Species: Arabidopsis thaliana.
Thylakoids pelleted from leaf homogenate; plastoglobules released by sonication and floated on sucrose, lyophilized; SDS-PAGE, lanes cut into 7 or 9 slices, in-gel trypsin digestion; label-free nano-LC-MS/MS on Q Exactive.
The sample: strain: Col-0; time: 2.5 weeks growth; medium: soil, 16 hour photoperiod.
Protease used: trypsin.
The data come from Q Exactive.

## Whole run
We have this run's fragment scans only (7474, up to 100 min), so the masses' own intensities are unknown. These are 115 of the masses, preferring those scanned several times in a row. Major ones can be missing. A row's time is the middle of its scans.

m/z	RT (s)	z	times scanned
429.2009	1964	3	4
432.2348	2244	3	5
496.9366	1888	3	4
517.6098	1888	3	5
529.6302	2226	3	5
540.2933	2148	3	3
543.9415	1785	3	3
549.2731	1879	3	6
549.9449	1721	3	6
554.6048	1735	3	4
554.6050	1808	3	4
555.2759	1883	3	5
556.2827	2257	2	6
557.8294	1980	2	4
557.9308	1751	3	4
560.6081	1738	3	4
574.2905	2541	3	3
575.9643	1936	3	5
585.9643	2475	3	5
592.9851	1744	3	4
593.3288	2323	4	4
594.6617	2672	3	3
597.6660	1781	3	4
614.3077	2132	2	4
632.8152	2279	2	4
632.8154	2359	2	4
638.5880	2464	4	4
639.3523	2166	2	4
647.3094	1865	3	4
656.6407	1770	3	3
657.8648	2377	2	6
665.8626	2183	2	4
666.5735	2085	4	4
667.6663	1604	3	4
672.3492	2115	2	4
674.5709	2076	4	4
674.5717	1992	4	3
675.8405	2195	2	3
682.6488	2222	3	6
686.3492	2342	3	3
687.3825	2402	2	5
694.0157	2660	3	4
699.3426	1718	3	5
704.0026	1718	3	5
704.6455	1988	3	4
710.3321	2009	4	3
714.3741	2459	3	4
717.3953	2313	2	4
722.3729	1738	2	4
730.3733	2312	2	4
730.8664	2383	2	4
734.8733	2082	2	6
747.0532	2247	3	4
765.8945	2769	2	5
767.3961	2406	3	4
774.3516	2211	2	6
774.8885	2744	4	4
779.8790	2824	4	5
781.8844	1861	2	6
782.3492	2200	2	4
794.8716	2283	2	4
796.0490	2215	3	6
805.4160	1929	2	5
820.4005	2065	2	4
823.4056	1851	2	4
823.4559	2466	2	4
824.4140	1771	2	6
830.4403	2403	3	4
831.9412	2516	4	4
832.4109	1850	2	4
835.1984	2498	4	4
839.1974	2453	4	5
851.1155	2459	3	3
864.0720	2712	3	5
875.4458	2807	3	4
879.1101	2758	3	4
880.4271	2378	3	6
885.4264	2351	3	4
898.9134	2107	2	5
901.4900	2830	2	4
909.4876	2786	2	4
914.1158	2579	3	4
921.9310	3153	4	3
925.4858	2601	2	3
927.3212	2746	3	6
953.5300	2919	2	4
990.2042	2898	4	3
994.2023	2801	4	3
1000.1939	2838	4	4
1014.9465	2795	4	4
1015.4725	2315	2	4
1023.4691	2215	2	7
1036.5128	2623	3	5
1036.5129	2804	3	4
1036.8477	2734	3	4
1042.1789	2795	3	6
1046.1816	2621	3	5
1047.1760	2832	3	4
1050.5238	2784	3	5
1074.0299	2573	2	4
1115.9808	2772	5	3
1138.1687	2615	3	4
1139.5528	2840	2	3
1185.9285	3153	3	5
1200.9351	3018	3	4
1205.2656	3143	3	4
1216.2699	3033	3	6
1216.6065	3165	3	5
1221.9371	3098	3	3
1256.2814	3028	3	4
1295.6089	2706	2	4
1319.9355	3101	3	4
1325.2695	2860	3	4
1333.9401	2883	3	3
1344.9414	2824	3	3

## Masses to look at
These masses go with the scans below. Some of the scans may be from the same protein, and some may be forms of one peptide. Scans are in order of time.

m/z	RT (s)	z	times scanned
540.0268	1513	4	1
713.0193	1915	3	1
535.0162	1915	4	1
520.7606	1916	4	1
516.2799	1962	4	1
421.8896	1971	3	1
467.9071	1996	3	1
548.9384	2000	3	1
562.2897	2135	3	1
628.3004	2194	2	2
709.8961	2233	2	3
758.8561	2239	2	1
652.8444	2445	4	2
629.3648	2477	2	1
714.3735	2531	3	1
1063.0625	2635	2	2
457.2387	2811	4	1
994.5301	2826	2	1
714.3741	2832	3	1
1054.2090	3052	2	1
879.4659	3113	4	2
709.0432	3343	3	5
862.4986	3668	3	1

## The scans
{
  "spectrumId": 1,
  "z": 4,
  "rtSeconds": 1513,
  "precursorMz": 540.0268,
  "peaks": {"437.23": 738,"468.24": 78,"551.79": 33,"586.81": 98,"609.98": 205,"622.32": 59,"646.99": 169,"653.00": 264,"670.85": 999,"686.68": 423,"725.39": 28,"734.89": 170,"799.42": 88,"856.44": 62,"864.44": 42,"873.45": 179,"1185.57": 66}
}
Fragment assignments: 873.45 (y8+); 437.23 (y8++); 586.81 (y11++); 622.32 (y12++); 670.85 (y13++); 734.89 (y14++); 799.42 (y15++); 609.98 (y17+++); 653.00 (y18+++); 686.68 (y19+++); 856.44 (y8-NH3+); 468.24 (int PAALD)
First choice: VTETEEKPAALDPSSEAARR (very likely)
From: Clustered mitochondria protein homolog (AT9943_LOCUS13402, A0A7G2EQQ3)

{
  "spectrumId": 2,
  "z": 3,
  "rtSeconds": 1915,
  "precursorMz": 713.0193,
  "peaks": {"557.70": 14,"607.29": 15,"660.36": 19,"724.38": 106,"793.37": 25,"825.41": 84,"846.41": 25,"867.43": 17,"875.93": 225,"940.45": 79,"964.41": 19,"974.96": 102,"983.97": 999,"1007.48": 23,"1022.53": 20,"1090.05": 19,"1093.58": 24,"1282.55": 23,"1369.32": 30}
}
Fragment assignments: 724.38 (y11++); 825.41 (y13++); 875.93 (y14++); 940.45 (y15++); 983.97 (y16++); 846.41 (b15++); 974.96 (y16-H2O++)
First choice: AVSETSDELAK[Carbamidomethyl]WYGPDRR (long shot); AVSETSDE[Carbamidomethyl]LAKWYGPDRR (long shot)
Same sequence; the site is what is uncertain.
From: Chlorophyll a-b binding protein CP26, chloroplastic (LHCB5, Q9XF89), if the peptide is right

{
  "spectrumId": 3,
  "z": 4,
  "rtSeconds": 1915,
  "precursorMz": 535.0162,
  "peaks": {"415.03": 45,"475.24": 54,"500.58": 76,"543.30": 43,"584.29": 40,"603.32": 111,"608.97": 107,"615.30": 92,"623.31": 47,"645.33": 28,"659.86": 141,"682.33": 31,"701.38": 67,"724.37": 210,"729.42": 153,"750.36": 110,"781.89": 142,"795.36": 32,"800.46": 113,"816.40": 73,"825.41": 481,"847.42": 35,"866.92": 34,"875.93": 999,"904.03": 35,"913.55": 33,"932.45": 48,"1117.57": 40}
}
Fragment assignments: 543.30 (y4+); 475.24 (y7++); 603.32 (y9++); 659.86 (y10++); 724.37 (y11++); 781.89 (y12++); 825.41 (y13++); 875.93 (y14++); 584.29 (y14+++); 932.45 (y7-NH3+); 1117.57 (y8-NH3+); 816.40 (y13-H2O++); 866.92 (y14-H2O++)
First choice: AVSETSDELAK[Carbamidomethyl]WYGPDRR (toss-up)
From: Chlorophyll a-b binding protein CP26, chloroplastic (LHCB5, Q9XF89), if the peptide is right

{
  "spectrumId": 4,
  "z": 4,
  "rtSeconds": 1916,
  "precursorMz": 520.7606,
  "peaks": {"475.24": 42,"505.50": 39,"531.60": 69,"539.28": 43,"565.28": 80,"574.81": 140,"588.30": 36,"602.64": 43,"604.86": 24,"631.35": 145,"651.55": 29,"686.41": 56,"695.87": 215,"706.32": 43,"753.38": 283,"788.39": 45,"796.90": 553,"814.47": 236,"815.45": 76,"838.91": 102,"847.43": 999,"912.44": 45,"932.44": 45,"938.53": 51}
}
Fragment assignments: 475.24 (y7++); 539.28 (y8++); 574.81 (y9++); 631.35 (y10++); 695.87 (y11++); 753.38 (y12++); 796.90 (y13++); 531.60 (y13+++); 847.43 (y14++); 565.28 (y14+++); 932.44 (y7-NH3+); 788.39 (y13-NH3++); 838.91 (y14-NH3++)
First choice: AVSETSDELAKWYGPDRR (very likely)
From: Chlorophyll a-b binding protein CP26, chloroplastic (LHCB5, Q9XF89)

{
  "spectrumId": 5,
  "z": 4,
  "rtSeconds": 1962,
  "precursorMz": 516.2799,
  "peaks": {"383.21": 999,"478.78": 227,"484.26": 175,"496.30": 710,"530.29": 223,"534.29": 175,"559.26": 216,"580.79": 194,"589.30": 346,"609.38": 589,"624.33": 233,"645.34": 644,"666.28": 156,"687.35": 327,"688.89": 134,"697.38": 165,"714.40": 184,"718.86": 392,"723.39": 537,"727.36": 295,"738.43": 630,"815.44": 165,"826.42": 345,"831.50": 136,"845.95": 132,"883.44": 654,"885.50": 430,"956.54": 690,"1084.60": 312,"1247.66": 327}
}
Fragment assignments: 383.21 (y3+); 496.30 (y4+); 609.38 (y5+); 738.43 (y6+); 885.50 (y7+); 956.54 (y8+); 478.78 (y8++); 1084.60 (y9+); 1247.66 (y10+); 624.33 (y10++); 645.34 (y16+++); 484.26 (y16++++); 687.35 (b6+); 815.44 (b7+); 589.30 (b10++); 727.36 (b12++); 534.29 (y9-NH3++); 845.95 (y14-NH3++); 580.79 (b10-NH3++); 718.86 (b12-NH3++); 559.26 (int PENFA)
First choice: KPENFAKYQAFELIHAR (near certain)
From: Chlorophyll a-b binding protein CP26, chloroplastic (LHCB5, Q9XF89)

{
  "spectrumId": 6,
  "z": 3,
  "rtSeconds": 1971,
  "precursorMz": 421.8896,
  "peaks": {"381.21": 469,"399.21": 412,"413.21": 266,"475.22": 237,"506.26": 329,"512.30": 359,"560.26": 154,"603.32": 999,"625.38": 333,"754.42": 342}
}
Fragment assignments: 399.21 (y3+); 512.30 (y4+); 625.38 (y5+); 754.42 (y6+)
First choice: YQAFELIH[Oxidation]AR (toss-up)
From: Chlorophyll a-b binding protein CP26, chloroplastic (LHCB5, Q9XF89), if the peptide is right

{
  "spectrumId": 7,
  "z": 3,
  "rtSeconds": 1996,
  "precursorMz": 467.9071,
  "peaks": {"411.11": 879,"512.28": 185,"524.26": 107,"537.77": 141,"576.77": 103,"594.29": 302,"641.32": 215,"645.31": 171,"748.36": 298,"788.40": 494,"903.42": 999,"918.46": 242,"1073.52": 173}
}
Fragment assignments: 512.28 (y4+); 641.32 (y5+); 788.40 (y6+); 903.42 (y7+); 1073.52 (y9+); 594.29 (y10++)
First choice: ITNGLDFEDKLH (near certain)
From: Chlorophyll a-b binding protein CP26, chloroplastic (LHCB5, Q9XF89)

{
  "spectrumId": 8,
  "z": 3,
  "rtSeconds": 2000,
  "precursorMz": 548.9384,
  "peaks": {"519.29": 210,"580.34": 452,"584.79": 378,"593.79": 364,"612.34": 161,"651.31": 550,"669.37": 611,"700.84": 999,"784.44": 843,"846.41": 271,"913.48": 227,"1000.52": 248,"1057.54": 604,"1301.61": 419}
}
Fragment assignments: 784.44 (y7+); 913.48 (y8+); 1000.52 (y9+); 1057.54 (y10+); 593.79 (y11++); 1301.61 (y12+); 651.31 (y12++); 700.84 (y13++); 584.79 (y11-H2O++)
First choice: MIVDEGSEGFGFTKK (near certain)
From: hypothetical protein (AN1_LOCUS6189, A0A654EN28)

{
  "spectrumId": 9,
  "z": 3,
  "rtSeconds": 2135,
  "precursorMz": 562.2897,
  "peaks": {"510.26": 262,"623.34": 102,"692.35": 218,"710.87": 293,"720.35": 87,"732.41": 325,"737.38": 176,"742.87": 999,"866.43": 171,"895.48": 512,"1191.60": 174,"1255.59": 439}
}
Fragment assignments: 510.26 (y4+); 623.34 (y5+); 737.38 (y6+); 866.43 (y7+); 1255.59 (y10+); 692.35 (y11++); 742.87 (y12++); 720.35 (y6-NH3+); 1191.60 (y10-CH4SO+); 710.87 (y12-CH4SO++)
First choice: TVTKEM[Oxidation]LENLFSEK (near certain)
From: Clustered mitochondria protein homolog (AT9943_LOCUS13402, A0A7G2EQQ3)

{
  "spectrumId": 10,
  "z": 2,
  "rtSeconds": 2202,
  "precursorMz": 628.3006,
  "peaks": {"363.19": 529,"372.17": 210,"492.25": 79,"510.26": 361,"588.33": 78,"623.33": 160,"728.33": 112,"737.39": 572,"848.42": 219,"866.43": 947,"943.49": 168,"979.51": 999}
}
Relative to scan 9, the neutral mass is about 429.26 Da lighter. Shared peaks include that scan's y4+, y5+, y6+ and y7+.
Fragment assignments: 363.19 (y3+); 510.26 (y4+); 623.33 (y5+); 737.39 (y6+); 866.43 (y7+); 979.51 (y8+); 492.25 (y4-H2O+); 848.42 (y7-H2O+); 372.17 (b3-H2O+); 728.33 (b6-H2O+)
First choice: EM[Oxidation]LENLFSEK (near certain)
From: Clustered mitochondria protein homolog (AT9943_LOCUS13402, A0A7G2EQQ3)

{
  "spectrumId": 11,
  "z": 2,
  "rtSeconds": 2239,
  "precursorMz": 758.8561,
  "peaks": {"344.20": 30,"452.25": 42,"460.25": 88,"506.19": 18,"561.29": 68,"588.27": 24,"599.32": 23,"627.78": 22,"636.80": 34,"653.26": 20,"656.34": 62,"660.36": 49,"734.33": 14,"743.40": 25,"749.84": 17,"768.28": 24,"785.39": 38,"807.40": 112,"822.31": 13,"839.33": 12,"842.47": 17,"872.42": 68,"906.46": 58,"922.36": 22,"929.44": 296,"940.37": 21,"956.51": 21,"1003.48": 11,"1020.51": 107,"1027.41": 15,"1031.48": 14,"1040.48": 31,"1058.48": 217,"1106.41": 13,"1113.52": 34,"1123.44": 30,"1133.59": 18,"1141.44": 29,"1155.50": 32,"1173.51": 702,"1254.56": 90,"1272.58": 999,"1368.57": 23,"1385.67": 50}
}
Compared with scan 8, the neutral mass is about 128.10 Da lighter. Shifted by that mass: that scan's y7+ to 656.34 (y6+ here), y8+ to 785.39 (y7+ here), y9+ to 872.42 (y8+ here), y10+ to 929.44 (y9+ here), y12+ to 1173.51 (y11+ here).
Fragment assignments: 452.25 (y4+); 599.32 (y5+); 656.34 (y6+); 785.39 (y7+); 872.42 (y8+); 929.44 (y9+); 1058.48 (y10+); 1173.51 (y11+); 1272.58 (y12+); 636.80 (y12++); 1385.67 (y13+); 344.20 (b3+); 588.27 (b5+); 1040.48 (y10-H2O+); 1155.50 (y11-H2O+); 627.78 (y12-H2O++)
First choice: MIVDEGSEGFGFTK (near certain)
From: hypothetical protein (AN1_LOCUS6189, A0A654EN28)
Another precursor seems to contribute: FEDNFDATSNLNVM[Oxidation]VTPTDK, charge 3, m/z 758.68; its peaks: 506.19 (b4+); 561.29 (y5+); 653.26 (b5+); 660.36 (y6+); 768.28 (b6+); 807.40 (y7+); 839.33 (b7+); 906.46 (y8+); 940.37 (b8+); 1020.51 (y9+); 1027.41 (b9+); 1133.59 (y10+); 1141.44 (b10+)

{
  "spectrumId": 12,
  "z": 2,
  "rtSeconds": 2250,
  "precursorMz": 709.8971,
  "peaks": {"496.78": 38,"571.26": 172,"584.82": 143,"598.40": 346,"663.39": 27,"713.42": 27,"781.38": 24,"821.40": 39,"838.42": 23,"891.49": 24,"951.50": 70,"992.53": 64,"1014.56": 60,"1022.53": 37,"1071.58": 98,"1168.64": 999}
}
Fragment assignments: 598.40 (y6+); 713.42 (y7+); 1014.56 (y10+); 1071.58 (y11+); 1168.64 (y12+); 584.82 (y12++); 821.40 (b8+); 571.26 (int PGGPFD)
First choice: LHPGGPFDPLGLAK (very likely)
From: Chlorophyll a-b binding protein CP26, chloroplastic (LHCB5, Q9XF89)

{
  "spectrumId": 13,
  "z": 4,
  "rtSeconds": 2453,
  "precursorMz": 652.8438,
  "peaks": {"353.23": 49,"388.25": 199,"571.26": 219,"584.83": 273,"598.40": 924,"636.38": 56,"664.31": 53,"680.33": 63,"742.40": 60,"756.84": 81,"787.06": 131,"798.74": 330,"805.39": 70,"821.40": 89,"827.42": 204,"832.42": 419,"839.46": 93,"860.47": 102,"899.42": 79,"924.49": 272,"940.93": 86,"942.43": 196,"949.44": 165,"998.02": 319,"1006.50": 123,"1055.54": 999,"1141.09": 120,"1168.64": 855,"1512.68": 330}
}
Fragment assignments: 388.25 (y4+); 598.40 (y6+); 860.47 (y8+); 1168.64 (y12+); 584.83 (y12++); 924.49 (y17++); 998.02 (y18++); 1055.54 (y19++); 798.74 (y22+++); 832.42 (y23+++)
First choice: ITNGLDFEDKLH[Carbamidomethyl]PGGPFDPLGLAK (long shot); ITNGLDFEDK[Carbamidomethyl]LHPGGPFDPLGLAK (long shot)
Same sequence; the site is what is uncertain.
From: Chlorophyll a-b binding protein CP26, chloroplastic (LHCB5, Q9XF89), if the peptide is right

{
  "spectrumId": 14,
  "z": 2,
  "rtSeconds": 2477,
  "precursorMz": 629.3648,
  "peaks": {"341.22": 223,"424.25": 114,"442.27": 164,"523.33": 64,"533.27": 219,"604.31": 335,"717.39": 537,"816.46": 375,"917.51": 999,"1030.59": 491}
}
Fragment assignments: 533.27 (y5+); 604.31 (y6+); 717.39 (y7+); 816.46 (y8+); 917.51 (y9+); 1030.59 (y10+); 341.22 (b3+); 442.27 (b4+); 424.25 (b4-H2O+); 523.33 (b5-H2O+)
First choice: NLLTVIAGTAER (near certain)
From: Chlorophyll a-b binding protein CP26, chloroplastic (LHCB5, Q9XF89)

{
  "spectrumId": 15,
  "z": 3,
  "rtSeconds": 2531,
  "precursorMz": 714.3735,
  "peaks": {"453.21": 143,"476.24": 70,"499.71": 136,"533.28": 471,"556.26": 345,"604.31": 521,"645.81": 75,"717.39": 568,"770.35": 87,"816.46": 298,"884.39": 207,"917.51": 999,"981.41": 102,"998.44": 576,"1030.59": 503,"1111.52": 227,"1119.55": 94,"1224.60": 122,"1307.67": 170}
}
Against scan 14, this peptide measures about 883.38 Da heavier. Recurring here: scan 14's y5+, y6+, y7+, y8+, y9+ and y10+. Shifted by that mass: that scan's b3+ to 1224.60 (b11+ here).
Fragment assignments: 476.24 (y4+); 533.28 (y5+); 604.31 (y6+); 717.39 (y7+); 816.46 (y8+); 917.51 (y9+); 1030.59 (y10+); 453.21 (b4+); 770.35 (b7+); 884.39 (b8+); 998.44 (b9+); 499.71 (b9++); 1111.52 (b10+); 556.26 (b10++); 1224.60 (b11+); 981.41 (b9-NH3+)
First choice: HLSDP[Oxidation]FGNNLLTVIAGTAER (likely); H[Oxidation]LSDPFGNNLLTVIAGTAER (long shot)
Same sequence; the site is what is uncertain.
From: Chlorophyll a-b binding protein CP26, chloroplastic (LHCB5, Q9XF89), if the peptide is right

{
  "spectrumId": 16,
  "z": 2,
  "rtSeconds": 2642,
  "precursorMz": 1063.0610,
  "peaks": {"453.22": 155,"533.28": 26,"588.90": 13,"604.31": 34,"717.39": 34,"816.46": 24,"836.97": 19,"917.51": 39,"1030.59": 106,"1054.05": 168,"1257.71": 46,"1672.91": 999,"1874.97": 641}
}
Compared with scan 14, this peptide measures about 867.39 Da heavier. The peaks in common include scan 14's y5+, y6+, y7+, y8+, y9+ and y10+.
Fragment assignments: 533.28 (y5+); 604.31 (y6+); 717.39 (y7+); 816.46 (y8+); 917.51 (y9+); 1030.59 (y10+); 1257.71 (y12+); 1672.91 (y16+); 836.97 (y16++); 1874.97 (y18+); 453.22 (b4+); 1054.05 (precursor-H2O++)
First choice: HLSDPFGNNLLTVIAGTAER (very likely)
From: Chlorophyll a-b binding protein CP26, chloroplastic (LHCB5, Q9XF89)

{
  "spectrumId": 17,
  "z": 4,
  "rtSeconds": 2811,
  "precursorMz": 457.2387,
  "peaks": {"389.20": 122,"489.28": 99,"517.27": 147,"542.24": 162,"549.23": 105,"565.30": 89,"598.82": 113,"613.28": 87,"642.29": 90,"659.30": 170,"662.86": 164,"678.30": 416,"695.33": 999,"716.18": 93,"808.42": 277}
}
Fragment assignments: 695.33 (y6+); 808.42 (y7+); 598.82 (y11++); 678.30 (y6-NH3+)
First choice: WAMLGAAGFIIPEALNK and an aluminium ion in place of three protons (+23.958 Da), position not fixed by the fragments (toss-up)
From: Chlorophyll a-b binding protein CP26, chloroplastic (LHCB5, Q9XF89), if the peptide is right

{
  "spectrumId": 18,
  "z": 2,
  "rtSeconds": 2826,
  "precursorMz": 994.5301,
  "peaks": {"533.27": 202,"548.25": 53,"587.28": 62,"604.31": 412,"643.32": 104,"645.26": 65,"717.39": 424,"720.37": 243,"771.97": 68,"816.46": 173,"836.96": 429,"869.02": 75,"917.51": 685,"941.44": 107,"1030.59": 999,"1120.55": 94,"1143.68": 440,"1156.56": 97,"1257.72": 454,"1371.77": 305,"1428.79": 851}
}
Compared with scan 16, the neutral mass is about 137.06 Da lighter. Recurring here: that scan's y5+, y6+, y7+, y8+, y9+, y10+, y12+ and y16++.
Fragment assignments: 533.27 (y5+); 604.31 (y6+); 717.39 (y7+); 816.46 (y8+); 917.51 (y9+); 1030.59 (y10+); 1143.68 (y11+); 1257.72 (y12+); 1371.77 (y13+); 1428.79 (y14+); 836.96 (y16++); 587.28 (y6-NH3+); 941.44 (b9-NH3+); 643.32 (int PFGNNL)
First choice: LSDPFGNNLLTVIAGTAER (near certain)
From: Chlorophyll a-b binding protein CP26, chloroplastic (LHCB5, Q9XF89)

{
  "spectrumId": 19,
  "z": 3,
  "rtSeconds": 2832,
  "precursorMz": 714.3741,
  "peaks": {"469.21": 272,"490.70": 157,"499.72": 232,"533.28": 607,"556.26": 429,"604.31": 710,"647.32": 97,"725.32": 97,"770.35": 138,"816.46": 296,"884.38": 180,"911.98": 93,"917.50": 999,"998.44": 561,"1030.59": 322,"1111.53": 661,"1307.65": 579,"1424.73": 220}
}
Against scan 16, the neutral mass is about 15.99 Da heavier. Recurring here: that scan's y5+, y6+, y8+, y9+ and y10+. Shifted by that mass: scan 16's b4+ to 469.21.
Fragment assignments: 533.28 (y5+); 604.31 (y6+); 816.46 (y8+); 917.50 (y9+); 1030.59 (y10+); 469.21 (b4+); 770.35 (b7+); 884.38 (b8+); 998.44 (b9+); 499.72 (b9++); 1111.53 (b10+); 556.26 (b10++); 1424.73 (b13+); 1307.65 (b12-H2O+)
First choice: H[Oxidation]LSDPFGNNLLTVIAGTAER (likely); HLSDP[Oxidation]FGNNLLTVIAGTAER (long shot)
Same sequence; the site is what is uncertain.
From: Chlorophyll a-b binding protein CP26, chloroplastic (LHCB5, Q9XF89), if the peptide is right

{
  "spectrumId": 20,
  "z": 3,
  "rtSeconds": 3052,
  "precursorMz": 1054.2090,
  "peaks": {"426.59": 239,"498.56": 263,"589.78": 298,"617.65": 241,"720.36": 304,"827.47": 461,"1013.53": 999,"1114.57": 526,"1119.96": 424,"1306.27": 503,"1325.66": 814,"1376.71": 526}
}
Fragment assignments: 827.47 (y8+); 1013.53 (y10+); 1114.57 (y11+); 1376.71 (y13+); 1325.66 (b12+)
First choice: NGRLAMFAM[Oxidation]LGFFIQAYVTGEGPVENLAK (long shot); NGRLAM[Oxidation]FAMLGFFIQAYVTGEGPVENLAK (long shot)
Same sequence; the site is what is uncertain.
From: Chlorophyll a-b binding protein CP26, chloroplastic (LHCB5, Q9XF89), if the peptide is right

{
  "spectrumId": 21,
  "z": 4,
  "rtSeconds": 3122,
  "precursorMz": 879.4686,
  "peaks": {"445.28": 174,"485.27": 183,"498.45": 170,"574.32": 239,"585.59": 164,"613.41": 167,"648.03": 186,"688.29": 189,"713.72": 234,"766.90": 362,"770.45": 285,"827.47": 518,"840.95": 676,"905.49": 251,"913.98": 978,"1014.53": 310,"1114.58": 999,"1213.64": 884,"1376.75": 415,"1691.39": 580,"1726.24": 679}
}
Fragment assignments: 445.28 (y4+); 574.32 (y5+); 770.45 (y7+); 827.47 (y8+); 1114.58 (y11+); 1213.64 (y12+); 485.27 (b4+); 766.90 (b14++); 913.98 (b16++); 713.72 (b19+++)
First choice: EIKNGRLAMFAMLGFFIQAYVTGEGPVENLAK (very likely)
From: Chlorophyll a-b binding protein CP26, chloroplastic (LHCB5, Q9XF89)

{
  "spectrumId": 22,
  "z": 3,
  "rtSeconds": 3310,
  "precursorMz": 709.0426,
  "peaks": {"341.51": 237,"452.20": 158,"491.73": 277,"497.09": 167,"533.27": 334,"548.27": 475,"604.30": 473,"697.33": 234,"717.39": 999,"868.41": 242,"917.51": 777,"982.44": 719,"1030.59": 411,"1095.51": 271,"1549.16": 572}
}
The same neutral mass as scan 16, at another charge, but 11 min later. Shared peaks include scan 16's y5+, y6+, y7+, y9+ and y10+.
Fragment assignments: 533.27 (y5+); 604.30 (y6+); 717.39 (y7+); 917.51 (y9+); 1030.59 (y10+); 697.33 (b6+); 868.41 (b8+); 982.44 (b9+); 491.73 (b9++); 1095.51 (b10+); 548.27 (b10++)
First choice: HLSDPFGNNLLTVIAGTAER (very likely)
From: Chlorophyll a-b binding protein CP26, chloroplastic (LHCB5, Q9XF89)

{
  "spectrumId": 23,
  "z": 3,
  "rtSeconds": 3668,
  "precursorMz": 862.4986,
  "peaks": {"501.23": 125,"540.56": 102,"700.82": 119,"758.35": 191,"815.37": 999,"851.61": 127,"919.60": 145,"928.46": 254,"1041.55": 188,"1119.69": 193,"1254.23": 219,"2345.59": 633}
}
Fragment assignments: 758.35 (y6+); 815.37 (y7+); 928.46 (y8+); 1041.55 (y9+)
First choice: NIPINLVLAVVAEVVLLGGAEYYR (toss-up)
From: Chlorophyll a-b binding protein CP26, chloroplastic (LHCB5, Q9XF89), if the peptide is right

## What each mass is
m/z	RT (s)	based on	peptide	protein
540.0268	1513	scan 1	VTETEEKPAALDPSSEAARR	Clustered mitochondria protein homolog (A0A7G2EQQ3)
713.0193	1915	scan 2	AVSETSDELAK[Carbamidomethyl]WYGPDRR (only a guess)	LHCB5, if the peptide is right
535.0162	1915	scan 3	AVSETSDELAK[Carbamidomethyl]WYGPDRR (only a guess)	LHCB5, if the peptide is right
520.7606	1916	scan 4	AVSETSDELAKWYGPDRR	LHCB5
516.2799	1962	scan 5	KPENFAKYQAFELIHAR	LHCB5
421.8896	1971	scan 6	YQAFELIH[Oxidation]AR (only a guess)	LHCB5, if the peptide is right
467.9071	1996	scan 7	ITNGLDFEDKLH	LHCB5
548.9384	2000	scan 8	MIVDEGSEGFGFTKK	hypothetical protein (A0A654EN28)
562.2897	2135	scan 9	TVTKEM[Oxidation]LENLFSEK	Clustered mitochondria protein homolog (A0A7G2EQQ3)
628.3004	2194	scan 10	EM[Oxidation]LENLFSEK	Clustered mitochondria protein homolog (A0A7G2EQQ3)
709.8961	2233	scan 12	LHPGGPFDPLGLAK	LHCB5
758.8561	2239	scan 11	MIVDEGSEGFGFTK	hypothetical protein (A0A654EN28)
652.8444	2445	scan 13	ITNGLDFEDKLH[Carbamidomethyl]PGGPFDPLGLAK (only a guess)	LHCB5, if the peptide is right
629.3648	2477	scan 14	NLLTVIAGTAER	LHCB5
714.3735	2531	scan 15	HLSDP[Oxidation]FGNNLLTVIAGTAER (uncertain)	LHCB5, if the peptide is right
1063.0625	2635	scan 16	HLSDPFGNNLLTVIAGTAER	LHCB5
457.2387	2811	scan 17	WAMLGAAGFIIPEALNK + an aluminium ion in place of three protons (+23.958 Da) (site open) (only a guess)	LHCB5, if the peptide is right
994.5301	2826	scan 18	LSDPFGNNLLTVIAGTAER	LHCB5
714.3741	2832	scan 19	H[Oxidation]LSDPFGNNLLTVIAGTAER (uncertain)	LHCB5, if the peptide is right
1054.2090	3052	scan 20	NGRLAMFAM[Oxidation]LGFFIQAYVTGEGPVENLAK (only a guess)	LHCB5, if the peptide is right
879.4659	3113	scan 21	EIKNGRLAMFAMLGFFIQAYVTGEGPVENLAK	LHCB5
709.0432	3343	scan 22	HLSDPFGNNLLTVIAGTAER	LHCB5
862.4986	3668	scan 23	NIPINLVLAVVAEVVLLGGAEYYR (uncertain)	LHCB5, if the peptide is right

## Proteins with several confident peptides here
- Scans 1, 9 and 10: 3 peptides of Clustered mitochondria protein homolog (AT9943_LOCUS13402, A0A7G2EQQ3). These scans cover residues 1439-1458 and 1568-1581 of its 1634 residues.
- Scans 4, 5, 7, 12, 14, 16, 18, 21 and 22: 8 peptides of Chlorophyll a-b binding protein CP26, chloroplastic (LHCB5, Q9XF89). These scans cover residues 51-68, 103-119, 190-213 and 225-276 of its 280 residues. Scans 2, 3, 6, 13, 15, 17, 19, 20 and 23 may belong here too.
- Scans 8 and 11: 2 peptides of hypothetical protein (AN1_LOCUS6189, A0A654EN28). These scans cover residues 228-242 of its 287 residues.